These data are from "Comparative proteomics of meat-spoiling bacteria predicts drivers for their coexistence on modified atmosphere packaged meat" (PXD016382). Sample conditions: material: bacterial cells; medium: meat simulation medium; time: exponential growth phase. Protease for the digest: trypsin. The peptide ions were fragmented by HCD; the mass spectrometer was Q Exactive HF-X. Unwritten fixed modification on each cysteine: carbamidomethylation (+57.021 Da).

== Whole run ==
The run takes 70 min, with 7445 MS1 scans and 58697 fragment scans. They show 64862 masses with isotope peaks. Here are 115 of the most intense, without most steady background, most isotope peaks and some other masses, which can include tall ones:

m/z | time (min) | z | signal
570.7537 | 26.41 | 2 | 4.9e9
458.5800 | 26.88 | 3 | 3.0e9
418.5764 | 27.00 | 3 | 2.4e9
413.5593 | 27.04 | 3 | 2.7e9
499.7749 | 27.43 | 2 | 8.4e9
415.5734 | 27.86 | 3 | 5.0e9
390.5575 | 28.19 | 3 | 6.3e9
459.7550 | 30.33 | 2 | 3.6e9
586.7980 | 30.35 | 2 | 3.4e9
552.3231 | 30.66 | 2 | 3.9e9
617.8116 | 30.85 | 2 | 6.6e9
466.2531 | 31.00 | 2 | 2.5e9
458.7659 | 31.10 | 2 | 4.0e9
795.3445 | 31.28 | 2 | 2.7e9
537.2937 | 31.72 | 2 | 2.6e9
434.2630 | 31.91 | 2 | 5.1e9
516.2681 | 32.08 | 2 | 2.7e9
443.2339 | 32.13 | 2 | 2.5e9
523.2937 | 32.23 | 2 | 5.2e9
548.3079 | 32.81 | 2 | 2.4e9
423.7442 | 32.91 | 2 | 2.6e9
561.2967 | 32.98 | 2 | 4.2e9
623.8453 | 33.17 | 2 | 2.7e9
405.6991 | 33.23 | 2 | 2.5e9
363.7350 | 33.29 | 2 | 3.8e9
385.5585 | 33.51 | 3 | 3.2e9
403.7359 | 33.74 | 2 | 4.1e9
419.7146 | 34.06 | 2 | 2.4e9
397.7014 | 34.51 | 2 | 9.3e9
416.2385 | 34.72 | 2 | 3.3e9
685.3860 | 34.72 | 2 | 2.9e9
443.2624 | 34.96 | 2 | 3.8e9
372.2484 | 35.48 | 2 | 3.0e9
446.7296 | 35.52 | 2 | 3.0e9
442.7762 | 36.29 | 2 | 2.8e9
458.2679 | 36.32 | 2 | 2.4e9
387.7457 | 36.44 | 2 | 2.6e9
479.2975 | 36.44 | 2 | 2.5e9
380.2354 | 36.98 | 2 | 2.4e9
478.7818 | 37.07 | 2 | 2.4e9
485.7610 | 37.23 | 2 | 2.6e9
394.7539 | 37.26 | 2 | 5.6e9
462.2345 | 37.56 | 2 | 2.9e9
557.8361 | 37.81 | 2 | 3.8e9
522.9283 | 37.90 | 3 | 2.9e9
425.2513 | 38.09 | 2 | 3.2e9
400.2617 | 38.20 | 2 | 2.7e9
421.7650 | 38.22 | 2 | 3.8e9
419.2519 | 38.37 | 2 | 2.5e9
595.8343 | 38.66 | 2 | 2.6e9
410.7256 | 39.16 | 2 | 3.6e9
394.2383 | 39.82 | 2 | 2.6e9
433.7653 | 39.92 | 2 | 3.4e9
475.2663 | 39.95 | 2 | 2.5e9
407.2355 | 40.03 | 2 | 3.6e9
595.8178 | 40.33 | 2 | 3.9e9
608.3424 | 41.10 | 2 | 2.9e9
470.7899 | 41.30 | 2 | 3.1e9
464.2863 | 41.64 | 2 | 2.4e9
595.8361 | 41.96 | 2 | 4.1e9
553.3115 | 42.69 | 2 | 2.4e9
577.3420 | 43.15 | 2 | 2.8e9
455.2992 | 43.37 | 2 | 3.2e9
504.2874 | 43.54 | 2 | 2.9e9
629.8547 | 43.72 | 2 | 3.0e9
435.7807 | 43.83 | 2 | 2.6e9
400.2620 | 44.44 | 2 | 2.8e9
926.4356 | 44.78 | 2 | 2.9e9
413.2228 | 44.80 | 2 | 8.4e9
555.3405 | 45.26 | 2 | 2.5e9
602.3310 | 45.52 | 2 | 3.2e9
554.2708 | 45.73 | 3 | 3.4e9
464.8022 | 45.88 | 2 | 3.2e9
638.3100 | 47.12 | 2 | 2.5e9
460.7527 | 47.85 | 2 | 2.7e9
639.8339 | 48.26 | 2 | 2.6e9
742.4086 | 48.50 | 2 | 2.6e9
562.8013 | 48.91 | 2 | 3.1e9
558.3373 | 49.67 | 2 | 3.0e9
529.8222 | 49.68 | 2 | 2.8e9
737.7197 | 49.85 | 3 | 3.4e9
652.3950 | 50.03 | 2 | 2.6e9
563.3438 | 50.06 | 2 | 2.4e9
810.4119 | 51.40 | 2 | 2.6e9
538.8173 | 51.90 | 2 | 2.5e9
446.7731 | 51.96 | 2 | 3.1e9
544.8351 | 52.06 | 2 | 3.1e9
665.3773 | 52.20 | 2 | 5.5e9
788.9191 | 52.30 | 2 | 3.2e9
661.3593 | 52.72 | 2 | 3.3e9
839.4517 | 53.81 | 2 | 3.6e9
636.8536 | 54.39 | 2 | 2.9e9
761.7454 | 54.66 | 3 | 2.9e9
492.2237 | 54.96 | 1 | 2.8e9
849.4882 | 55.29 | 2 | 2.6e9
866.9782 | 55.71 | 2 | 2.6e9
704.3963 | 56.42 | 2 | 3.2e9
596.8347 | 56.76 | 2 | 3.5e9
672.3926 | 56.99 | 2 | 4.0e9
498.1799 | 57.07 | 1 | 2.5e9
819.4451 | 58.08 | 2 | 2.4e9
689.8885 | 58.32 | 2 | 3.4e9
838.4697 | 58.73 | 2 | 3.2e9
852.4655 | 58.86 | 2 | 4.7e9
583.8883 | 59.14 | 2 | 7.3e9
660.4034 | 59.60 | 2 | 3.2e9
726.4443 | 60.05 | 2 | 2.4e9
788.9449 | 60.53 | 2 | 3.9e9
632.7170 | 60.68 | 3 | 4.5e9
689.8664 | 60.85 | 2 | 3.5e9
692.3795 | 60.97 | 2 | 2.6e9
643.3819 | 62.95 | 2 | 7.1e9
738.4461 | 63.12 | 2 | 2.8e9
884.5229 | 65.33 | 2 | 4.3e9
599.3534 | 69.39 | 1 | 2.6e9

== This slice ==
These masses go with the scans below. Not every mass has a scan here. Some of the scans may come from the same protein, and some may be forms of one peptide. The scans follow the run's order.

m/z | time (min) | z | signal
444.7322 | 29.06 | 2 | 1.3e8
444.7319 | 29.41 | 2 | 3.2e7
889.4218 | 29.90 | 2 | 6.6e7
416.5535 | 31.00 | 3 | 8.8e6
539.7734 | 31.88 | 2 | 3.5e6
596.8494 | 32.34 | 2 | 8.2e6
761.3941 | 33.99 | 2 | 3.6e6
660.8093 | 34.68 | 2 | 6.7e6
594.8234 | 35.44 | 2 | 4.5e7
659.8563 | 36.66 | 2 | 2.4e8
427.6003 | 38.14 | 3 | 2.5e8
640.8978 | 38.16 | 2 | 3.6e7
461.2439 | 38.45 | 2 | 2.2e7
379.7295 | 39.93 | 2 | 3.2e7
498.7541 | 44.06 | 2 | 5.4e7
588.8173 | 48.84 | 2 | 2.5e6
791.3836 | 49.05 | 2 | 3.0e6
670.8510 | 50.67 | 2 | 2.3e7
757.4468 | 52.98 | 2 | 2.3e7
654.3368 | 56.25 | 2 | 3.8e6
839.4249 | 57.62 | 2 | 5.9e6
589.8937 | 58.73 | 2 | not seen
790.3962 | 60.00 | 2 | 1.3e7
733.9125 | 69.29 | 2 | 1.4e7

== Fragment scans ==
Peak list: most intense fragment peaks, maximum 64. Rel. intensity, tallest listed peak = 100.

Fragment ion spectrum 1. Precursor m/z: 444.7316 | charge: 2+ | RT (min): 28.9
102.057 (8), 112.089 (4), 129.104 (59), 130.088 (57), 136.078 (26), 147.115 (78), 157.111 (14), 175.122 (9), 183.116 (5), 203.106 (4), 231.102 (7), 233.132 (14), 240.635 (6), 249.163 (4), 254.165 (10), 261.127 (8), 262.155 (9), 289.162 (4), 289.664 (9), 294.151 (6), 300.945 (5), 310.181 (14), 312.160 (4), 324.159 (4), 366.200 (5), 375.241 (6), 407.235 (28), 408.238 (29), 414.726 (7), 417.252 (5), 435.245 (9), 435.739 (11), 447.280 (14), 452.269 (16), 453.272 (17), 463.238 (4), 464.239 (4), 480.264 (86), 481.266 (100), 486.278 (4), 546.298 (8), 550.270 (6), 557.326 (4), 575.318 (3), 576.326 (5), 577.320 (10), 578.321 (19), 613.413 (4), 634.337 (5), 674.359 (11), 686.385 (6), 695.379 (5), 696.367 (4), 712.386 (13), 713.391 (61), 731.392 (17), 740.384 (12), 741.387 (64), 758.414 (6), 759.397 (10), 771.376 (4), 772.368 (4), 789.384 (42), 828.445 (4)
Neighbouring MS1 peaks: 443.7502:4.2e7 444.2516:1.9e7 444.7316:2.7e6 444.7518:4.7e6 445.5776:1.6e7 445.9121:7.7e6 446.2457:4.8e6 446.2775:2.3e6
Proposed peptide: VN[Deamidated]GAELER (80%)
From: 6-phosphogluconolactonase (CNY62_03830, A0A1D2L2R4), if the peptide is right
Identified fragments:
102.057: imm. E
112.089: imm. R-NH3
157.111: y1-H2O
175.122: y1
417.252: y3
546.298: y4
674.359: y6
771.376: y7-H2O
789.384: y7

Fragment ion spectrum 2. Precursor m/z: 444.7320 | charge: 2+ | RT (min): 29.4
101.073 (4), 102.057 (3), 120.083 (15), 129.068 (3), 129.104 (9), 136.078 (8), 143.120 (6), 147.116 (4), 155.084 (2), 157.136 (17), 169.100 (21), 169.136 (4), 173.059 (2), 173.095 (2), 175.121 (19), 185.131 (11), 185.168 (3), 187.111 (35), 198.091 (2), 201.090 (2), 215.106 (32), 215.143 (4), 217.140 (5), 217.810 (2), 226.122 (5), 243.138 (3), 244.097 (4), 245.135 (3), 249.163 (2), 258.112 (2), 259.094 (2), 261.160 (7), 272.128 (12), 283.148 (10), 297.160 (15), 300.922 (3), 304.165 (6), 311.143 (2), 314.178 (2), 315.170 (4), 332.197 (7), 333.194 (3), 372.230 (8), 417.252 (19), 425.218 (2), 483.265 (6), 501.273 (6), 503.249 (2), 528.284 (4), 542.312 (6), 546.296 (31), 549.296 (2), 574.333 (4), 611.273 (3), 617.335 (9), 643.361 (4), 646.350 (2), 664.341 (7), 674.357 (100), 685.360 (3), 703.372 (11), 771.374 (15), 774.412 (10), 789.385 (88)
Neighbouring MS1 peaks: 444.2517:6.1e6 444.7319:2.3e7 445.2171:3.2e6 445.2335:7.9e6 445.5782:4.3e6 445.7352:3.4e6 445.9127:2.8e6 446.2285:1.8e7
Proposed peptide: VN[Deamidated]GAELER (99%)
From: 6-phosphogluconolactonase (CNY62_03830, A0A1D2L2R4)
Identified fragments:
101.073: GA-CO internal
102.057: imm. E
129.068: GA internal
173.059: N[Deamidated]G internal
173.095: AE-CO internal
175.121: y1
187.111: a2
201.090: AE internal
215.106: b2
215.143: EL-CO internal
243.138: EL internal
244.097: N[Deamidated]GA internal
258.112: GAE internal
272.128: b3
304.165: y2
314.178: AEL internal
417.252: y3
528.284: y4-H2O
546.296: y4
617.335: y5
674.357: y6
771.374: y7-H2O
789.385: y7

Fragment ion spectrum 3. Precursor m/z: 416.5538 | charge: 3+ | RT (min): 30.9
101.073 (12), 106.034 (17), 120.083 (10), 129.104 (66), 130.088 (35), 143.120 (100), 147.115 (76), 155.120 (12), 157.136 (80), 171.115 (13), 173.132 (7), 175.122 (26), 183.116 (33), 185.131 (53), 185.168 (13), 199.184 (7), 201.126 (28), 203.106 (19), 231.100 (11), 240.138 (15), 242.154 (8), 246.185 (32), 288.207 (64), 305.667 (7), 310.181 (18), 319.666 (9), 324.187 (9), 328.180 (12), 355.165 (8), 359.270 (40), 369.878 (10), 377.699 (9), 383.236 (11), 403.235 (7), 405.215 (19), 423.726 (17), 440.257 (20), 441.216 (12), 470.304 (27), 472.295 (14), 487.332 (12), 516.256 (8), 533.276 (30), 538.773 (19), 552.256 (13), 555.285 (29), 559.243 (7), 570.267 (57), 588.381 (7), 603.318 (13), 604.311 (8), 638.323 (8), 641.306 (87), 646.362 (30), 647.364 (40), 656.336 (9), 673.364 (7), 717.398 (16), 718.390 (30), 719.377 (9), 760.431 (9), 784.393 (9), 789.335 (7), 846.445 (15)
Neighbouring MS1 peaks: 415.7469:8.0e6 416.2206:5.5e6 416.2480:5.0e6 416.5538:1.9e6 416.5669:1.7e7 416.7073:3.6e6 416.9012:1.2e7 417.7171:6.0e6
Proposed peptide: no confident match

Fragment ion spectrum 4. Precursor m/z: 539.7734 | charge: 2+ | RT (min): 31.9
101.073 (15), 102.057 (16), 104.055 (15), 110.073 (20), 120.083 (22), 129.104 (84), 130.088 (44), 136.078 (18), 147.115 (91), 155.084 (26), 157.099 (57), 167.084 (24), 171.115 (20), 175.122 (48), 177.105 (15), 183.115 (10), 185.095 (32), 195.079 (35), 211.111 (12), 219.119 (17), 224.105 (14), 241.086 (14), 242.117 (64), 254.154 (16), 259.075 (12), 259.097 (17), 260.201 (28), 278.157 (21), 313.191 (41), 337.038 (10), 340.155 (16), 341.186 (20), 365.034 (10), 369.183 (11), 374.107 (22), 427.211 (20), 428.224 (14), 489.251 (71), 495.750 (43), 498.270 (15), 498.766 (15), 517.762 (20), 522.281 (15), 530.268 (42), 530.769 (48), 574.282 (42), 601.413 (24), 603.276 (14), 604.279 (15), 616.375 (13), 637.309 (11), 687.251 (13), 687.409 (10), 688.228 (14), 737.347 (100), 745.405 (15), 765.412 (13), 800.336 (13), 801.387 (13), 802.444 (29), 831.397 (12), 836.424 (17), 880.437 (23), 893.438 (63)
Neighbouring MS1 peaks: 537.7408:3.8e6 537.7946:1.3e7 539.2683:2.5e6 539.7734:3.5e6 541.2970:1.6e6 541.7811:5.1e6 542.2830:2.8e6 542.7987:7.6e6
Proposed peptide: TPDKDMLMK (98%)
From: Putative HTH-type transcriptional regulator AnsR (BTBSAS_10023, A0A1D2KSM2)
Identified fragments:
104.055: imm. M
129.104: y1-H2O
130.088: y1-NH3
147.115: y1
171.115: a2
278.157: y2
489.251: y8 2+
522.281: y4
530.769: prec-H2O 2+
637.309: y5
765.412: y6
801.387: b7
880.437: y7
Probable second peptide in the scan: SPGVYFHDR/2 at m/z 539.27, with y1 175.122, b2 185.095, b3 242.117, b4 341.186, y3 427.211, y4 574.282, y5 737.347, y7 893.438

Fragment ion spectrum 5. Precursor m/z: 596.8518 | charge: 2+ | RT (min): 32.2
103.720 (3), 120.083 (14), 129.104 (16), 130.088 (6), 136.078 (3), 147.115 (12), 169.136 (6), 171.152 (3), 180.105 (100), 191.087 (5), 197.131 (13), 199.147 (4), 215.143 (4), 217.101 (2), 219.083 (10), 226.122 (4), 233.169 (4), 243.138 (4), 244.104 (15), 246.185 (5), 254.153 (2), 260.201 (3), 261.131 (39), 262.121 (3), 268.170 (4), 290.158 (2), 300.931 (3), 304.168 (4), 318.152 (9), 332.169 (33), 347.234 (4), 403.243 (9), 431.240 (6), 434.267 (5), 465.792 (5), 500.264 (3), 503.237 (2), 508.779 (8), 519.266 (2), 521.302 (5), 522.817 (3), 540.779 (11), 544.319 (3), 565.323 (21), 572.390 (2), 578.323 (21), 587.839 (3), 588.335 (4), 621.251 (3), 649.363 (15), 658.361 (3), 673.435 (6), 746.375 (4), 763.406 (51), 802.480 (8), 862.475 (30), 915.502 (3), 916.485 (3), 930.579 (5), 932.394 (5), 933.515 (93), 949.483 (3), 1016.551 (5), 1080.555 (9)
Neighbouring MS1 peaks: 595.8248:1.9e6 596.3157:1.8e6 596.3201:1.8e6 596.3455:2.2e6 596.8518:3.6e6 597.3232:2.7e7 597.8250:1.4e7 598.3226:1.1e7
Proposed peptide: FNKETGGLVVK via the M+1 peak (80%)
From: 6-phosphogluconolactonase (CNY62_03830, A0A1D2L2R4), if the peptide is right
Identified fragments:
120.083: imm. F
129.104: y1-H2O
130.088: y1-NH3
147.115: y1
246.185: y2
262.121: b2
465.792: y9 2+
519.266: b4
522.817: y10 2+
572.390: y6
587.839: prec-NH3 2+
588.335: prec-NH3 2+ 13C
673.435: y7
802.480: y8
930.579: y9

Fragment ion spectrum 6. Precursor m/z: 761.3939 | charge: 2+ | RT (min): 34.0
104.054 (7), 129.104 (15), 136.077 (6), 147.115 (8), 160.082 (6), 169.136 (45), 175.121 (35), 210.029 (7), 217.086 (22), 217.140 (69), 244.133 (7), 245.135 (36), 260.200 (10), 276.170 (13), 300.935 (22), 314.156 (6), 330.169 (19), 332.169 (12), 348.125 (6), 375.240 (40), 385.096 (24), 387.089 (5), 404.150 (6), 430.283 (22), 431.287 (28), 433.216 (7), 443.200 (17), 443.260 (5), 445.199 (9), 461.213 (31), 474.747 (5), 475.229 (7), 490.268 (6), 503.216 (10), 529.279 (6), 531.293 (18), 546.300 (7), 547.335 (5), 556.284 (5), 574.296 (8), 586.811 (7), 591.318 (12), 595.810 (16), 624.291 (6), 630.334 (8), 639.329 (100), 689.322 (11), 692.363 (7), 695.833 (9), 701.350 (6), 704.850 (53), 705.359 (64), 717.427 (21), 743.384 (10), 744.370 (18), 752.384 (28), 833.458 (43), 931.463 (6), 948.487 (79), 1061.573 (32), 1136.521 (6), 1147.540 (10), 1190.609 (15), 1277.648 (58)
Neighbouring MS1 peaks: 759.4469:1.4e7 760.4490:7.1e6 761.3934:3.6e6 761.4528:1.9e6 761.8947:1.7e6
Proposed peptide: LMSEIDKNTDVTR (99%)
From: Cyclic-di-AMP phosphodiesterase (cdnD, A0A1D2KFL5)
Identified fragments:
104.054: imm. M
175.121: y1
217.086: SE internal
217.140: a2
244.133: DK internal
245.135: b2
276.170: y2
314.156: b3-H2O
330.169: SEI internal
332.169: b3
348.125: MSE internal
375.240: y3
433.216: a4
443.200: b4-H2O
445.199: SEID internal
461.213: b4
474.747: y8 2+
490.268: y4
531.293: y9 2+
546.300: a5
556.284: b5-H2O
574.296: b5
586.811: y10-H2O 2+
591.318: y5
595.810: y10 2+
639.329: y11 2+
689.322: b6
704.850: y12 2+
705.359: y6
752.384: prec-H2O 2+
833.458: y7
931.463: b8
948.487: y8
1061.573: y9
1147.540: b10
1190.609: y10
1277.648: y11

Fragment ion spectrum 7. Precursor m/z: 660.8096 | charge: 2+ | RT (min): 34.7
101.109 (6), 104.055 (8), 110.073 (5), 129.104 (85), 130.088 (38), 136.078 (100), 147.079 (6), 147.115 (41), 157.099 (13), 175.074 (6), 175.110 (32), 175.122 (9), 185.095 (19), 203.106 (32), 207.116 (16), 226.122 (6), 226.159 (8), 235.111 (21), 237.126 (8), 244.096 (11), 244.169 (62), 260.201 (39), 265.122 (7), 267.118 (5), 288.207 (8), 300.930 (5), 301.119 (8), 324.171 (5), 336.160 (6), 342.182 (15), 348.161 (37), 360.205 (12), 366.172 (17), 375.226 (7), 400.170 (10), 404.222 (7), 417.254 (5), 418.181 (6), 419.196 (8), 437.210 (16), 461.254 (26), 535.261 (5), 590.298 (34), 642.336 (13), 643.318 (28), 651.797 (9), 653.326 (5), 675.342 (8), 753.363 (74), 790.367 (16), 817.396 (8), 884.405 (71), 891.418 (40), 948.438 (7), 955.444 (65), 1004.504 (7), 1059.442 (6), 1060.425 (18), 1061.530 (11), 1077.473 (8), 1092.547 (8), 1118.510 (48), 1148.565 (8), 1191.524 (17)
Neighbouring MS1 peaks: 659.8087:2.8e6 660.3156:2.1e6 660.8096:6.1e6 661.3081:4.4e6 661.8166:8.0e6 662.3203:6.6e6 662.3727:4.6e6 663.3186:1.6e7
Proposed peptide: TTYAMYETGQR (99%)
From: Putative HTH-type transcriptional regulator AnsR (BTBSAS_10023, A0A1D2KSM2)
Identified fragments:
104.055: imm. M
136.078: imm. Y
175.110: a2
175.122: y1
185.095: b2-H2O
203.106: b2
207.116: YA-CO internal
235.111: YA internal
237.126: TY-CO internal
265.122: TY internal
336.160: TYA internal
348.161: b3-H2O
360.205: y3
366.172: b3
419.196: b4-H2O
437.210: b4
461.254: y4
590.298: y5
651.797: prec-H2O 2+
753.363: y6
884.405: y7
955.444: y8
1118.510: y9

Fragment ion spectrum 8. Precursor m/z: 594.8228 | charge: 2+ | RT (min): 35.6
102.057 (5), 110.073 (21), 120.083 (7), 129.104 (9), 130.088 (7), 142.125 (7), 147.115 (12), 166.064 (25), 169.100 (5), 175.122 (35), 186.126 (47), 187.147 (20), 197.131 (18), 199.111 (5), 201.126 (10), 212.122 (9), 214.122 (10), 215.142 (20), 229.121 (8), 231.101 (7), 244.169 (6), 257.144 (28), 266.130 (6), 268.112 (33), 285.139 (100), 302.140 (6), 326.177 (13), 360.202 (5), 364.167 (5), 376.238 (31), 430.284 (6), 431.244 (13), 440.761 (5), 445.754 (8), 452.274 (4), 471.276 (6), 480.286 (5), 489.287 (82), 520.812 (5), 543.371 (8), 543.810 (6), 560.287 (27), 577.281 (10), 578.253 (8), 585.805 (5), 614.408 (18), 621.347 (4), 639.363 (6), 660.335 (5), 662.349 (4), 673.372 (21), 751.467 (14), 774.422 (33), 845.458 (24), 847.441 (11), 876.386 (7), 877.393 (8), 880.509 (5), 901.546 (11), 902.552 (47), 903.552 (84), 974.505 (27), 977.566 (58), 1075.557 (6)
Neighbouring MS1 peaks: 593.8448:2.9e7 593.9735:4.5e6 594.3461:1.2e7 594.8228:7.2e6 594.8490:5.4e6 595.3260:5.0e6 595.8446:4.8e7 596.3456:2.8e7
Proposed peptide: LTEATLEANAR (99%)
From: Glucosamine-6-phosphate deaminase (nagB, A0A1D2KWV1)
Identified fragments:
102.057: imm. E
175.122: y1
187.147: a2
197.131: b2-H2O
215.142: b2
302.140: TEA internal
326.177: b3-H2O
360.202: y3
431.244: y4
560.287: y5
673.372: y6
774.422: y7
845.458: y8
974.505: y9
1075.557: y10

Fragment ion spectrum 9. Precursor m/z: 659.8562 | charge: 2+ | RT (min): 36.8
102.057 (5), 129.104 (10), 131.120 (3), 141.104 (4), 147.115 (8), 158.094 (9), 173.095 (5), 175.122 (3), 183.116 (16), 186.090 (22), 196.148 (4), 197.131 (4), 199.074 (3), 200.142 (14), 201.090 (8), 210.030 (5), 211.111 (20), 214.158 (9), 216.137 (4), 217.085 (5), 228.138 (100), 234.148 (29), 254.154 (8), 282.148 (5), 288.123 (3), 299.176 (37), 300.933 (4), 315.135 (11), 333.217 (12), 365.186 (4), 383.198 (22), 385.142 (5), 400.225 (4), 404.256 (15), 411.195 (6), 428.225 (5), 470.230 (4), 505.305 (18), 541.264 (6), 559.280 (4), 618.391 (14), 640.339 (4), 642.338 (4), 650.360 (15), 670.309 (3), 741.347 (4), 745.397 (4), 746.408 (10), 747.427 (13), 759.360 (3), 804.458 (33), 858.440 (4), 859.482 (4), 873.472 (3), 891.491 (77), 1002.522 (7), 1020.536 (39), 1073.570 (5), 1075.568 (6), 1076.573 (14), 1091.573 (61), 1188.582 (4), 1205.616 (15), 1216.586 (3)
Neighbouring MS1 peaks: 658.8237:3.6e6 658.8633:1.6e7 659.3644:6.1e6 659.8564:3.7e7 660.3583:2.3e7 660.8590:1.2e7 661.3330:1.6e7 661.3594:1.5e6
Proposed peptide: INAESGELTAVSK (99%)
From: 6-phosphogluconolactonase (CNY62_03830, A0A1D2L2R4)
Identified fragments:
102.057: imm. E
129.104: y1-H2O
147.115: y1
158.094: NA-CO internal
173.095: TA internal
186.090: NA internal
199.074: ES-H2O internal
200.142: a2
201.090: AE internal
211.111: b2-NH3
216.137: y2-H2O
217.085: ES internal
228.138: b2
234.148: y2
282.148: b3-NH3
288.123: AES internal
299.176: b3
315.135: NAE internal
333.217: y3
400.225: a4
404.256: y4
411.195: b4-NH3
428.225: b4
505.305: y5
618.391: y6
804.458: y8
873.472: y9-H2O
891.491: y9
1002.522: y10-H2O
1020.536: y10
1073.570: y11-H2O
1091.573: y11
1188.582: y12-NH3
1205.616: y12

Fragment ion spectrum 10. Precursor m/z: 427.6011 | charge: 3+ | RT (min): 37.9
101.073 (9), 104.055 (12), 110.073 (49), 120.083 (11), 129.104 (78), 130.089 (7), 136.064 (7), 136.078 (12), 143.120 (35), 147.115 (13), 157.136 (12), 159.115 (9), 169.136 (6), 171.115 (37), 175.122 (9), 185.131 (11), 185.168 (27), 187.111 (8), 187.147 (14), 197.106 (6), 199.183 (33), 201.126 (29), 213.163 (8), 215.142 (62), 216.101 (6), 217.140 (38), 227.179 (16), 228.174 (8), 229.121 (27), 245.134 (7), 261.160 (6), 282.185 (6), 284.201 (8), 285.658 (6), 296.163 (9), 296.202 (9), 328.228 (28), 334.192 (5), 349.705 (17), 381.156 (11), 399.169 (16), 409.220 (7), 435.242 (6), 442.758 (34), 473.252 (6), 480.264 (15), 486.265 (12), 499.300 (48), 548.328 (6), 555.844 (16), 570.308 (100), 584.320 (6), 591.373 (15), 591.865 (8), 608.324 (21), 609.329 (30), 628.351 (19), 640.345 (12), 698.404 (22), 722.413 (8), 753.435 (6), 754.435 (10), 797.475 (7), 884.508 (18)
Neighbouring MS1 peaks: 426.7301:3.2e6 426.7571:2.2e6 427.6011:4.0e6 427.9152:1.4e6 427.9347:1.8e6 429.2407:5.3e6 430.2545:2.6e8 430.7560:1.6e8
Proposed peptide: VAILSVKPGSGPR (99%)
From: 6-phosphogluconolactonase (CNY62_03830, A0A1D2L2R4)
Identified fragments:
143.120: a2
171.115: b2
175.122: y1
284.201: b3
285.658: y6 2+
349.705: y7 2+
442.758: y9 2+
473.252: y5
499.300: y10 2+
555.844: y11 2+
570.308: y6
698.404: y7
797.475: y8
884.508: y9

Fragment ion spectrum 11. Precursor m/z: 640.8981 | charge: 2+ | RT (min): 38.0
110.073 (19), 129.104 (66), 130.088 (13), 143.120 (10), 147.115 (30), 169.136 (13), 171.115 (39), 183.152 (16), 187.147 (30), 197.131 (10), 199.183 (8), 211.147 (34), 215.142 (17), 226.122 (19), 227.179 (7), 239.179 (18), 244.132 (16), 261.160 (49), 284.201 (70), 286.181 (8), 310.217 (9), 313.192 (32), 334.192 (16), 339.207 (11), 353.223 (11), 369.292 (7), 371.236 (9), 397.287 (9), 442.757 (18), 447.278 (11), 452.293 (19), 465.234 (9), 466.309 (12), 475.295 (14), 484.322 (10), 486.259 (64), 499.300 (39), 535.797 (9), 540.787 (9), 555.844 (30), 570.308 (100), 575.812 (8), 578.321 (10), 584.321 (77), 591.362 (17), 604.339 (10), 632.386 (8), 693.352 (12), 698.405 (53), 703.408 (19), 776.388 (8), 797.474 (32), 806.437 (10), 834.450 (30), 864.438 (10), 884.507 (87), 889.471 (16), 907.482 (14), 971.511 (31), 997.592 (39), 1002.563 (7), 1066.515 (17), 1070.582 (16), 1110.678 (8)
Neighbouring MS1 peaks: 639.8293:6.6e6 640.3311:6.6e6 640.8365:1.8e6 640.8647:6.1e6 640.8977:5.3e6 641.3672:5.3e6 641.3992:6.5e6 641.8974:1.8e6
The same neutral mass as scan 10, in a different charge state and at about the same time. The peaks in common include scan 10's b3, y6, y7, y8, y9, y9 2+, y10 2+ and y11 2+.
Proposed peptide: VAILSVKPGSGPR (99%)
From: 6-phosphogluconolactonase (CNY62_03830, A0A1D2L2R4)
Identified fragments:
143.120: a2
171.115: b2
284.201: b3
369.292: a4
397.287: b4
442.757: y9 2+
466.309: b5-H2O
484.322: b5
499.300: y10 2+
555.844: y11 2+
570.308: y6
591.362: y12 2+
632.386: prec-NH3 2+
698.405: y7
797.474: y8
884.507: y9
997.592: y10
1110.678: y11

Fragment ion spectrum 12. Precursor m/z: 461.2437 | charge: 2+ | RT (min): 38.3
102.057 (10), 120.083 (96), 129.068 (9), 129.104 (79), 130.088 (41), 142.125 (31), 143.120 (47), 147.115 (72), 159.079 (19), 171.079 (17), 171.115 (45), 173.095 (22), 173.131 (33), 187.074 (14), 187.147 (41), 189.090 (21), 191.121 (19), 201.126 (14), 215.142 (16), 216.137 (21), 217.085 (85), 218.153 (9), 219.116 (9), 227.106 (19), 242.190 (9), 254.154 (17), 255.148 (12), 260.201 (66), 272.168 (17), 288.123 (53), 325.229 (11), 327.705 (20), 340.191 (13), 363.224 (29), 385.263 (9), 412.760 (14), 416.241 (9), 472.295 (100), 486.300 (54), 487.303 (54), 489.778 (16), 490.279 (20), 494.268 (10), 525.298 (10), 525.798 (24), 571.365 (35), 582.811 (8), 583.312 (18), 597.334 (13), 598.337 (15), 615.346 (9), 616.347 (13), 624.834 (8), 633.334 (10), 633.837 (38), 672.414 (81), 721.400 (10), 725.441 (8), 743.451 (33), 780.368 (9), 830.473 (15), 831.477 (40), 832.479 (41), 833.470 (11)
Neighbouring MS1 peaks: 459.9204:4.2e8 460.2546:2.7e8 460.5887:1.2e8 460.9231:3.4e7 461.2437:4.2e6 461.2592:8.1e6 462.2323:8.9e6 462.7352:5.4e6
Proposed peptide: AENLFEAK (95%)
From: tRNA (guanine-N(1)-)-methyltransferase (trmD, A0A1D2LVN2)
Identified fragments:
120.083: imm. F
130.088: y1-NH3
147.115: y1
173.095: a2
201.126: y2-NH3
218.153: y2
494.268: y4
721.400: y6

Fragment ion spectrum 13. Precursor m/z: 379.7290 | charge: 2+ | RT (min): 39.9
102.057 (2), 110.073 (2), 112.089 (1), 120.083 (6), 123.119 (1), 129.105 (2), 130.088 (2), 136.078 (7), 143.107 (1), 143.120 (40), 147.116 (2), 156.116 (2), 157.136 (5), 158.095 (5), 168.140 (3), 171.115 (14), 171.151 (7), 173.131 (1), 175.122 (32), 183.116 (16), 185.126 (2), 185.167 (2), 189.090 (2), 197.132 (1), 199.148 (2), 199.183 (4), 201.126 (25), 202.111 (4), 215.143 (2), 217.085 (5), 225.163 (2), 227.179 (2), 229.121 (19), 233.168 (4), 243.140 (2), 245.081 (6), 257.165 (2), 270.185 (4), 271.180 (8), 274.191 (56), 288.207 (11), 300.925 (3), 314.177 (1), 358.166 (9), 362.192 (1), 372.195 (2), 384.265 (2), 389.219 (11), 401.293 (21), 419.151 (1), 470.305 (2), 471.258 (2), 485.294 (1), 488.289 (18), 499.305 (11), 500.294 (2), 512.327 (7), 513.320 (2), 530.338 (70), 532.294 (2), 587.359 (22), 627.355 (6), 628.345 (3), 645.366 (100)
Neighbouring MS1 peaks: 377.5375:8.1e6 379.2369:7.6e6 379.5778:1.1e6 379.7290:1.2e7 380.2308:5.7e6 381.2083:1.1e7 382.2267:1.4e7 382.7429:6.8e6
Proposed peptide: unassigned

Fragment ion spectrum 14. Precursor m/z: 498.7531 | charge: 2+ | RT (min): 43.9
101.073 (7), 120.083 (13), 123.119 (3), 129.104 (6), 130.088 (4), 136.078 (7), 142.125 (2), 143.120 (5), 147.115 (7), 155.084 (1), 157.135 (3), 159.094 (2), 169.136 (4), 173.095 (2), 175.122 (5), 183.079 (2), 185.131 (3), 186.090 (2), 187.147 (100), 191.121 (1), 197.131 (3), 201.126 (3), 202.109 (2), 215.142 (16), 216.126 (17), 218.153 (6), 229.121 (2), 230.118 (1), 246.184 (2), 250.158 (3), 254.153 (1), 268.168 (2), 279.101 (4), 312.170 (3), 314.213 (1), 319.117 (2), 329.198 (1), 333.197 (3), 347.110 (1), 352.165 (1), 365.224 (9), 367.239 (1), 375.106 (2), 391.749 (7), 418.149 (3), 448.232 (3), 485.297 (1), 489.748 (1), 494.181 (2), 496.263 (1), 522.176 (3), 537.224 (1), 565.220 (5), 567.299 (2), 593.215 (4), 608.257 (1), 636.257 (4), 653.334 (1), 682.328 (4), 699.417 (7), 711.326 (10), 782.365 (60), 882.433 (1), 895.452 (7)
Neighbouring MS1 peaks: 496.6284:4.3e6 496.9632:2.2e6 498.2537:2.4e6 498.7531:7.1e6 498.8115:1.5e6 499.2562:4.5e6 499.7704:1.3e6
Proposed peptide: EAIDAYWK via the M+1 peak (90%)
From: Cyclic-di-AMP phosphodiesterase (cdnD, A0A1D2KFL5)
Identified fragments:
129.104: y1-H2O
130.088: y1-NH3
136.078: imm. Y
147.115: y1
159.094: imm. W
173.095: a2
183.079: b2-H2O
333.197: y2
496.263: y3
567.299: y4
682.328: y5

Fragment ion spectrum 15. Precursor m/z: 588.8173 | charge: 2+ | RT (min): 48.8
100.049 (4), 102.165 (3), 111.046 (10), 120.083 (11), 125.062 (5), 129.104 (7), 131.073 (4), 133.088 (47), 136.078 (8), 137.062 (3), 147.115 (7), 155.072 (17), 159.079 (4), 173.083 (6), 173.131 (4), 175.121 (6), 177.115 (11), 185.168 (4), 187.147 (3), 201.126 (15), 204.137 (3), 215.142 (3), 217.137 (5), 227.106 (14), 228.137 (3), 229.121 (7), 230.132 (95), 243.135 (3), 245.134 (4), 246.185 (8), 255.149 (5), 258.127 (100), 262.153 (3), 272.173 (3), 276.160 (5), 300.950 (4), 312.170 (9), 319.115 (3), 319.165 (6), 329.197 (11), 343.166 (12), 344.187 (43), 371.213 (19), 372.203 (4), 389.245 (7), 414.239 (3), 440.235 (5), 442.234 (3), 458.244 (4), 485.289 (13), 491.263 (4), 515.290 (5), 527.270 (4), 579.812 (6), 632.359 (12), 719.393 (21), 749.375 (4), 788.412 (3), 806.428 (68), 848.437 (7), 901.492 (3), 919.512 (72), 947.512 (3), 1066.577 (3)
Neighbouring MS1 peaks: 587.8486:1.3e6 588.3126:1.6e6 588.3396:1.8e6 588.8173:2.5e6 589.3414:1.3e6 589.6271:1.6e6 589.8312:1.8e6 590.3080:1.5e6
Proposed peptide: unidentified

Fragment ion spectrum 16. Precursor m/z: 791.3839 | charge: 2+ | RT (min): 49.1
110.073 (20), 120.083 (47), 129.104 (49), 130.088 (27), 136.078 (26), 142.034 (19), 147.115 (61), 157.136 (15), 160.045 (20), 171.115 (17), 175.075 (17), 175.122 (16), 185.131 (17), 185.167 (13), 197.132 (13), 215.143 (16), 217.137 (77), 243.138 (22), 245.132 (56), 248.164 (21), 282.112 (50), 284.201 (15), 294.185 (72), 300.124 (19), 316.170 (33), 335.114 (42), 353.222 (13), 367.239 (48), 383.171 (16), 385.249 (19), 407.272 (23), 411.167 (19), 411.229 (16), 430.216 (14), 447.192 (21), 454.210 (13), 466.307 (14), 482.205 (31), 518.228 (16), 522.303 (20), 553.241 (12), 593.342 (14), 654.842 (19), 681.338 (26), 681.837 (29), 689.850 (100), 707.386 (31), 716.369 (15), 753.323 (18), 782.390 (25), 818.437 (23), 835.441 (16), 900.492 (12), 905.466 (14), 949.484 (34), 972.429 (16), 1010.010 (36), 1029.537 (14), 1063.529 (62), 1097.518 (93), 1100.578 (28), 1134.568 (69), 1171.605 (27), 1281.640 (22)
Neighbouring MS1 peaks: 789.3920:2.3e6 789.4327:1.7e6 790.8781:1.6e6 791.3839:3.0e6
Proposed peptide: DSPFANNQNADIFK via the M+1 peak (99%)
From: alpha-L-fucosidase (CNY62_08040, A0A1D2KUP1)
Identified fragments:
120.083: imm. F
129.104: y1-H2O
130.088: y1-NH3
147.115: y1
175.075: a2
282.112: b3-H2O
294.185: y2
300.124: b3
316.170: PFA internal
407.272: y3
430.216: PFAN internal
447.192: b4
518.228: b5
522.303: y4
593.342: y5
681.338: y12-NH3 2+
681.837: y12-NH3 2+ 13C
689.850: y12 2+
707.386: y6
835.441: y7
949.484: y8
1063.529: y9
1134.568: y10
1281.640: y11

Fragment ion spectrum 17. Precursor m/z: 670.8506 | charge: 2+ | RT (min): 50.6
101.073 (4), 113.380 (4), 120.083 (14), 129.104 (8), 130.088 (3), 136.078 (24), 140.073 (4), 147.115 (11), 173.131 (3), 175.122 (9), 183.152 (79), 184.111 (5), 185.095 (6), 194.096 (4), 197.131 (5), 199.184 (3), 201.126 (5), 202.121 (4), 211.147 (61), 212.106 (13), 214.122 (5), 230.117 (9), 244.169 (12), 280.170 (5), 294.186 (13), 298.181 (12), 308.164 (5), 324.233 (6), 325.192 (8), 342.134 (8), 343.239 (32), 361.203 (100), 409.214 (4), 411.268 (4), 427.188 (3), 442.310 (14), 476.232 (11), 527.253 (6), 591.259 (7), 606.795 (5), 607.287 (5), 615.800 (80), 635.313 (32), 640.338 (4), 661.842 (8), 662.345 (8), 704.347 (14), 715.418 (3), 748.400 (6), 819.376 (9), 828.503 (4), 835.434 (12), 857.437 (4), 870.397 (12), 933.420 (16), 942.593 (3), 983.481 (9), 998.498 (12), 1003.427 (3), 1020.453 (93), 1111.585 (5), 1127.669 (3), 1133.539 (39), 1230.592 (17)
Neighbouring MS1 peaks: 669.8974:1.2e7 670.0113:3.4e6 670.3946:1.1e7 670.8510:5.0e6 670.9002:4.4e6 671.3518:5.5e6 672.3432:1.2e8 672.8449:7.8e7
Proposed peptide: QTIYSLPEDFK (99%)
From: 6-phosphogluconolactonase (CNY62_03830, A0A1D2L2R4)
Identified fragments:
101.073: a1
120.083: imm. F
129.104: y1-H2O
130.088: y1-NH3
136.078: imm. Y
147.115: y1
202.121: a2
212.106: b2-H2O
230.117: b2
294.186: y2
325.192: b3-H2O
409.214: y3
635.313: y5
661.842: prec-H2O 2+
662.345: prec-H2O 2+ 13C
748.400: y6
835.434: y7
998.498: y8
1111.585: y9

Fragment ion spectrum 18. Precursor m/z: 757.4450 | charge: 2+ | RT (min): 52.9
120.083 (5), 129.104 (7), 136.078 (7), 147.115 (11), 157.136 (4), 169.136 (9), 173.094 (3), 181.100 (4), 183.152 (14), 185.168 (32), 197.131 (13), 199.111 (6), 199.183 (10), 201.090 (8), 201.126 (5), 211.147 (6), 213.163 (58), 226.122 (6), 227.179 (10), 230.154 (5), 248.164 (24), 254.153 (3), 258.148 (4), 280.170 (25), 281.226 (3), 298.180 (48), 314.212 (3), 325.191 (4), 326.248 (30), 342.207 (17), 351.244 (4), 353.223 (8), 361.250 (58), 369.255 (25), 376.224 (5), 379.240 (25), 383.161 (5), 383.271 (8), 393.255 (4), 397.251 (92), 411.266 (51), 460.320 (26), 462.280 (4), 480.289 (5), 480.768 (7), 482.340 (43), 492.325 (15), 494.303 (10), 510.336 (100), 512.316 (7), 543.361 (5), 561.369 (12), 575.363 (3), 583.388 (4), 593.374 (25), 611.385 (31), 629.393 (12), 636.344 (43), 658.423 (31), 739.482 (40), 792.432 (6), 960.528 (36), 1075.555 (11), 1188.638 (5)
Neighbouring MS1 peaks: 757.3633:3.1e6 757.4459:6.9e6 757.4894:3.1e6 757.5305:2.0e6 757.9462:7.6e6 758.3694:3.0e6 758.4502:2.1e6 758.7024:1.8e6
Proposed peptide: VILLDPAGVPYTQK (98%)
From: tRNA (guanine-N(1)-)-methyltransferase (trmD, A0A1D2LVN2)
Identified fragments:
129.104: y1-H2O
136.078: imm. Y
147.115: y1
185.168: a2
213.163: b2
226.122: PAG internal
254.153: GVP internal
258.148: y2-NH3
325.191: PAGV internal
326.248: b3
342.207: LLD internal
376.224: y3
480.768: y9 2+
636.344: y5
792.432: y7
960.528: y9
1075.555: y10
1188.638: y11

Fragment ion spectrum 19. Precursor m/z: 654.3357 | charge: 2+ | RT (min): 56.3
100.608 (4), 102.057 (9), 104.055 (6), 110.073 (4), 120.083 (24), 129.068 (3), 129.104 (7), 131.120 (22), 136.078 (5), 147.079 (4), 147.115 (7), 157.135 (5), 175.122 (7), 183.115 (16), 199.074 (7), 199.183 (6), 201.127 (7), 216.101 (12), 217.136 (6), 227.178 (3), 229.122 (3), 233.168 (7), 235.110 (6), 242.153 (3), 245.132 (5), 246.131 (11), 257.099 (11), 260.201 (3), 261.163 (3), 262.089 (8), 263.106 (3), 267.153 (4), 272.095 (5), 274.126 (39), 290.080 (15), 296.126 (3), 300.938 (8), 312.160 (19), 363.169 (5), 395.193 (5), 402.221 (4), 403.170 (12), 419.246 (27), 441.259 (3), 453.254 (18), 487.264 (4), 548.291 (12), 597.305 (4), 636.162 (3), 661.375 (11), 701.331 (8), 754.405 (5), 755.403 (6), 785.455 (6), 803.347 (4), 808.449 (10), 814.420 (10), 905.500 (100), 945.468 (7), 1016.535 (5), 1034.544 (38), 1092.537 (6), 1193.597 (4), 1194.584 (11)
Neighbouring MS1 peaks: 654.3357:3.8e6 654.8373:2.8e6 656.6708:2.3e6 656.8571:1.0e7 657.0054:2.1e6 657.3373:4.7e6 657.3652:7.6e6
Proposed peptide: ICEPFLEPFR (99%)
From: Factor involved in shape determination and osmotic tolerance (ylmG, A0A1D2LBK7)
Identified fragments:
102.057: imm. E
120.083: imm. F
175.122: y1
217.136: PF-CO internal
233.168: FL-CO internal
245.132: PF internal
246.131: a2
261.163: FL internal
274.126: b2
402.221: y3-NH3
403.170: b3
419.246: y3
453.254: y7 2+
487.264: EPFL internal
548.291: y4
661.375: y5
808.449: y6
905.500: y7
1016.535: y8-H2O
1034.544: y8
1194.584: y9

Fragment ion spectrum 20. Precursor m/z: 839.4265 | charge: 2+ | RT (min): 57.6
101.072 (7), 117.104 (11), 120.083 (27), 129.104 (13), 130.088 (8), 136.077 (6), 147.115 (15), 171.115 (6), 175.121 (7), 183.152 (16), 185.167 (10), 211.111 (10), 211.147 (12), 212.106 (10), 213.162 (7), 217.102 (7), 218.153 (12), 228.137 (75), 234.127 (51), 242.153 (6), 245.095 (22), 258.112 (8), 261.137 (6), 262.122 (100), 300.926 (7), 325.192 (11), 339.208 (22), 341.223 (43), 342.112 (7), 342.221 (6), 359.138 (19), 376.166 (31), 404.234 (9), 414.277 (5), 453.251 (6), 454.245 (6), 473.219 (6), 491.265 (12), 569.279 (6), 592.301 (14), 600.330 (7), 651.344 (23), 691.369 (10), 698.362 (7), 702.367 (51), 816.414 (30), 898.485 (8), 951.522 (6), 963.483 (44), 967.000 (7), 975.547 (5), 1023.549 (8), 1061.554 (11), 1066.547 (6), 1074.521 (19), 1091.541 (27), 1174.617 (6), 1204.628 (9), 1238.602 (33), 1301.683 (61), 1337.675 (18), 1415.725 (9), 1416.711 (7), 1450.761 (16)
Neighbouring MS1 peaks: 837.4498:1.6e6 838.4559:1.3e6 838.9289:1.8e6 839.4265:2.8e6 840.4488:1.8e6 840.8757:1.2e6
Proposed peptide: NFNPLQFNPNSWAK via the M+1 peak (99%)
From: alpha-L-fucosidase (CNY62_08040, A0A1D2KUP1)
Identified fragments:
101.072: imm. Q
120.083: imm. F
129.104: y1-H2O
130.088: y1-NH3
147.115: y1
183.152: PL-CO internal
211.147: PL internal
212.106: NP internal
218.153: y2
234.127: a2
242.153: LQ internal
245.095: b2-NH3
262.122: b2
325.192: NPL internal
339.208: PLQ internal
359.138: b3-NH3
376.166: b3
404.234: y3
453.251: NPLQ internal
473.219: b4
491.265: y4
569.279: b5-NH3
651.344: y11 2+
702.367: y6
816.414: y7
963.483: y8
1074.521: y9-NH3
1091.541: y9
1204.628: y10
1301.683: y11
1415.725: y12

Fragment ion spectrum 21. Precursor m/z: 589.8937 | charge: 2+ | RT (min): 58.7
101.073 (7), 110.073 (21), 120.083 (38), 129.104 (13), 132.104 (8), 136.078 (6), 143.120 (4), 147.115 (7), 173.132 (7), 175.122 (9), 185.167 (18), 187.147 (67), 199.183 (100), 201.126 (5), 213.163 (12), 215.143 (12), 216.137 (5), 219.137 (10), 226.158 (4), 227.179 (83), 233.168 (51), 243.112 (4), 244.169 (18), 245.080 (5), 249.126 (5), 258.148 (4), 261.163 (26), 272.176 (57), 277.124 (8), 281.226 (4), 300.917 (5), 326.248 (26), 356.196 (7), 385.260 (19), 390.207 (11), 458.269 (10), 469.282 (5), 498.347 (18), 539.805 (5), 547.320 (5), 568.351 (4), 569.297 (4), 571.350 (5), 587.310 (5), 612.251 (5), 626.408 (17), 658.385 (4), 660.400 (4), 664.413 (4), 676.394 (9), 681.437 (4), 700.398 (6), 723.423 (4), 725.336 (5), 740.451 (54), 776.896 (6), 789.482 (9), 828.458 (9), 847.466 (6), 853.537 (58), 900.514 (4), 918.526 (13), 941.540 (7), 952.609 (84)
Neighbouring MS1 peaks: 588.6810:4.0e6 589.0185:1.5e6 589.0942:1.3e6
Proposed peptide: LIVLNQLIPR (99%)
From: Factor involved in shape determination and osmotic tolerance (ylmG, A0A1D2LBK7)
Identified fragments:
101.073: imm. Q
175.122: y1
185.167: IV-CO internal
199.183: a2
213.163: IV internal
227.179: b2
243.112: NQ internal
272.176: y2
326.248: b3
356.196: LNQ internal
385.260: y3
469.282: LNQL internal
498.347: y4
626.408: y5
664.413: b6-NH3
681.437: b6
723.423: y6-NH3
740.451: y6
853.537: y7
952.609: y8

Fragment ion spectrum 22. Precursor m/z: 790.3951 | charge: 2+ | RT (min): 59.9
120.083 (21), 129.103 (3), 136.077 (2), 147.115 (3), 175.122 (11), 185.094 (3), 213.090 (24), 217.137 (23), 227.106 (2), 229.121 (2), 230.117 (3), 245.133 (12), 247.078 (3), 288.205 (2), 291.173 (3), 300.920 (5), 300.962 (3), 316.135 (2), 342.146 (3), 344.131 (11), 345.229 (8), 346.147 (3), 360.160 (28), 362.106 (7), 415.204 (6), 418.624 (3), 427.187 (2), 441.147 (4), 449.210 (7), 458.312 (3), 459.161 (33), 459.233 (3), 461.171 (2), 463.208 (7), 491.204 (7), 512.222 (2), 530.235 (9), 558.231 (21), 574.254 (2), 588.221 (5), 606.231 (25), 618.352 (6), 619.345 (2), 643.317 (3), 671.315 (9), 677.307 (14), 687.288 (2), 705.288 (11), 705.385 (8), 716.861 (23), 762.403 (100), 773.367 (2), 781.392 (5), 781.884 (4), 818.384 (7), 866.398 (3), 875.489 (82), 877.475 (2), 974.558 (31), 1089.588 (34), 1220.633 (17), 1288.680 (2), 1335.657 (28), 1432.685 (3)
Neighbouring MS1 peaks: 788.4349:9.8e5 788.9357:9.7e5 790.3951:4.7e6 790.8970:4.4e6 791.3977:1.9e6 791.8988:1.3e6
Proposed peptide: FPDMDVIGSCLGIR (99%)
From: Cyclic-di-AMP phosphodiesterase (cdnD, A0A1D2KFL5)
Identified fragments:
120.083: imm. F
175.122: y1
185.094: PD-CO internal
213.090: PD internal
217.137: a2
245.133: b2
247.078: DM internal
288.205: y2
342.146: b3-H2O
344.131: PDM internal
345.229: y3
346.147: MDV internal
360.160: b3
362.106: DMD internal
458.312: y4
459.161: PDMD internal
459.233: MDVI internal
463.208: a4
491.204: b4
558.231: PDMDV internal
588.221: b5-H2O
606.231: b5
618.352: y5
671.315: PDMDVI internal
687.288: b6-H2O
705.385: y6
716.861: y13 2+
762.403: y7
781.392: prec-H2O 2+
781.884: prec-NH3 2+
818.384: b7
875.489: y8
974.558: y9
1089.588: y10
1220.633: y11
1335.657: y12

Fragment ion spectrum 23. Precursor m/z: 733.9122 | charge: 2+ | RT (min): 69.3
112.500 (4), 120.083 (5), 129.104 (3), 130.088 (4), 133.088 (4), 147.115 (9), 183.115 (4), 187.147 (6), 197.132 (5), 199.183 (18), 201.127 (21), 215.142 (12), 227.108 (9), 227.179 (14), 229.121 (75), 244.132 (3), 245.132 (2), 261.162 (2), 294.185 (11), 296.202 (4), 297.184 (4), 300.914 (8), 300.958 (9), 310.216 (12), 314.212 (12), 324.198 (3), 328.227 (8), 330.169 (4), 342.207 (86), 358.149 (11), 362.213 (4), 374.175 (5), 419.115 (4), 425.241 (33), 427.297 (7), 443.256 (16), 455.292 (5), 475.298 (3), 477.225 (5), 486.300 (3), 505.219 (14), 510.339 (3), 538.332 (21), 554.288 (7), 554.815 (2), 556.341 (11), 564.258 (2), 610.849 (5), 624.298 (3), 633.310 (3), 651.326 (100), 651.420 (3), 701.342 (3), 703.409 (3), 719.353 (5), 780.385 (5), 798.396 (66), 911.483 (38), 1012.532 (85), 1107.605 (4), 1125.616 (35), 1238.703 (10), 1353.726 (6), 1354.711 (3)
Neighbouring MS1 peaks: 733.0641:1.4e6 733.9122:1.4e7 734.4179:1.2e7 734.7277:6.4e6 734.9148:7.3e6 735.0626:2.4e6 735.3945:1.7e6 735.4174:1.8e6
Proposed peptide: IDILTLFPEMFK (99%)
From: tRNA (guanine-N(1)-)-methyltransferase (trmD, A0A1D2LVN2)
Identified fragments:
120.083: imm. F
129.104: y1-H2O
130.088: y1-NH3
147.115: y1
187.147: LT-CO internal
197.132: LT-H2O internal
199.183: IL-CO internal
201.127: a2
215.142: LT internal
227.108: PE internal
227.179: IL internal
229.121: b2
245.132: FP internal
261.162: LF internal
294.185: y2
310.216: ILT-H2O internal
314.212: a3
324.198: b3-H2O
328.227: ILT internal
342.207: b3
358.149: PEM internal
362.213: TLF internal
374.175: FPE internal
427.297: a4
443.256: DILT internal
455.292: b4
475.298: LTLF internal
505.219: FPEM internal
538.332: b5-H2O
556.341: b5
610.849: y10-H2O 2+
633.310: y5-H2O
651.326: y5
651.420: b6-H2O
780.385: y6-H2O
798.396: y6
911.483: y7
1012.532: y8
1107.605: y9-H2O
1125.616: y9
1238.703: y10
1353.726: y11

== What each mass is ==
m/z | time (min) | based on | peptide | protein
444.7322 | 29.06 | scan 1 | VN[Deamidated]GAELER (uncertain) | 6-phosphogluconolactonase (A0A1D2L2R4), if the peptide is right
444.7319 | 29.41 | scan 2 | VN[Deamidated]GAELER | 6-phosphogluconolactonase (A0A1D2L2R4)
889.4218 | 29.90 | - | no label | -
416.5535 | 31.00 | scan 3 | no label | -
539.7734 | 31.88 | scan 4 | TPDKDMLMK | Putative HTH-type transcriptional regulator AnsR (A0A1D2KSM2)
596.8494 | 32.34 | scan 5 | FNKETGGLVVK via the M+1 peak (uncertain) | 6-phosphogluconolactonase (A0A1D2L2R4), if the peptide is right
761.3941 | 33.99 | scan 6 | LMSEIDKNTDVTR | cdnD
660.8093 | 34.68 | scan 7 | TTYAMYETGQR | Putative HTH-type transcriptional regulator AnsR (A0A1D2KSM2)
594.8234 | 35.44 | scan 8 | LTEATLEANAR | nagB
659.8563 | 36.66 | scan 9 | INAESGELTAVSK | 6-phosphogluconolactonase (A0A1D2L2R4)
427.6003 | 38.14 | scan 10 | VAILSVKPGSGPR | 6-phosphogluconolactonase (A0A1D2L2R4)
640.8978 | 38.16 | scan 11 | VAILSVKPGSGPR | 6-phosphogluconolactonase (A0A1D2L2R4)
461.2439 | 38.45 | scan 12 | AENLFEAK | trmD
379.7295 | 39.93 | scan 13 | no label | -
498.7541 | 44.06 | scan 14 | EAIDAYWK via the M+1 peak | cdnD
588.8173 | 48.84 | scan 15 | no label | -
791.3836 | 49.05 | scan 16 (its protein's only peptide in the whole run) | DSPFANNQNADIFK via the M+1 peak | alpha-L-fucosidase (A0A1D2KUP1) (rests on one peptide)
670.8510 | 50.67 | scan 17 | QTIYSLPEDFK | 6-phosphogluconolactonase (A0A1D2L2R4)
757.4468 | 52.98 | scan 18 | VILLDPAGVPYTQK | trmD
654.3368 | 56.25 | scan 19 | ICEPFLEPFR | ylmG
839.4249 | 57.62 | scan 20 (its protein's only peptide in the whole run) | NFNPLQFNPNSWAK via the M+1 peak | alpha-L-fucosidase (A0A1D2KUP1) (rests on one peptide)
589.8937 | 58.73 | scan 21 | LIVLNQLIPR | ylmG
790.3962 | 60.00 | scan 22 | FPDMDVIGSCLGIR | cdnD
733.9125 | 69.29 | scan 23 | IDILTLFPEMFK | trmD

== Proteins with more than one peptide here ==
- Scans 2, 9, 10, 11 and 17: 4 peptides of 6-phosphogluconolactonase (CNY62_03830, A0A1D2L2R4). These scans cover residues 175-195, 232-242 and 320-332 of its 349 residues. Scans 1 and 5 may belong here too.
- Scans 4 and 7: 2 peptides of Putative HTH-type transcriptional regulator AnsR (BTBSAS_10023, A0A1D2KSM2). These scans cover residues 27-46 of its 104 residues.
- Scans 6, 14 and 22: 3 peptides of Cyclic-di-AMP phosphodiesterase (cdnD, A0A1D2KFL5). These scans cover residues 349-362, 388-400 and 649-656 of its 659 residues.
- Scans 12, 18 and 23: 3 peptides of tRNA (guanine-N(1)-)-methyltransferase (trmD, A0A1D2LVN2). These scans cover residues 3-14, 83-96 and 238-245 of its 249 residues.
- Scans 16 and 20: 2 peptides of alpha-L-fucosidase (CNY62_08040, A0A1D2KUP1). These scans cover residues 87-100 and 136-149 of its 437 residues.
- Scans 19 and 21: 2 peptides of Factor involved in shape determination and osmotic tolerance (ylmG, A0A1D2LBK7). These scans cover residues 45-54 and 72-81 of its 93 residues.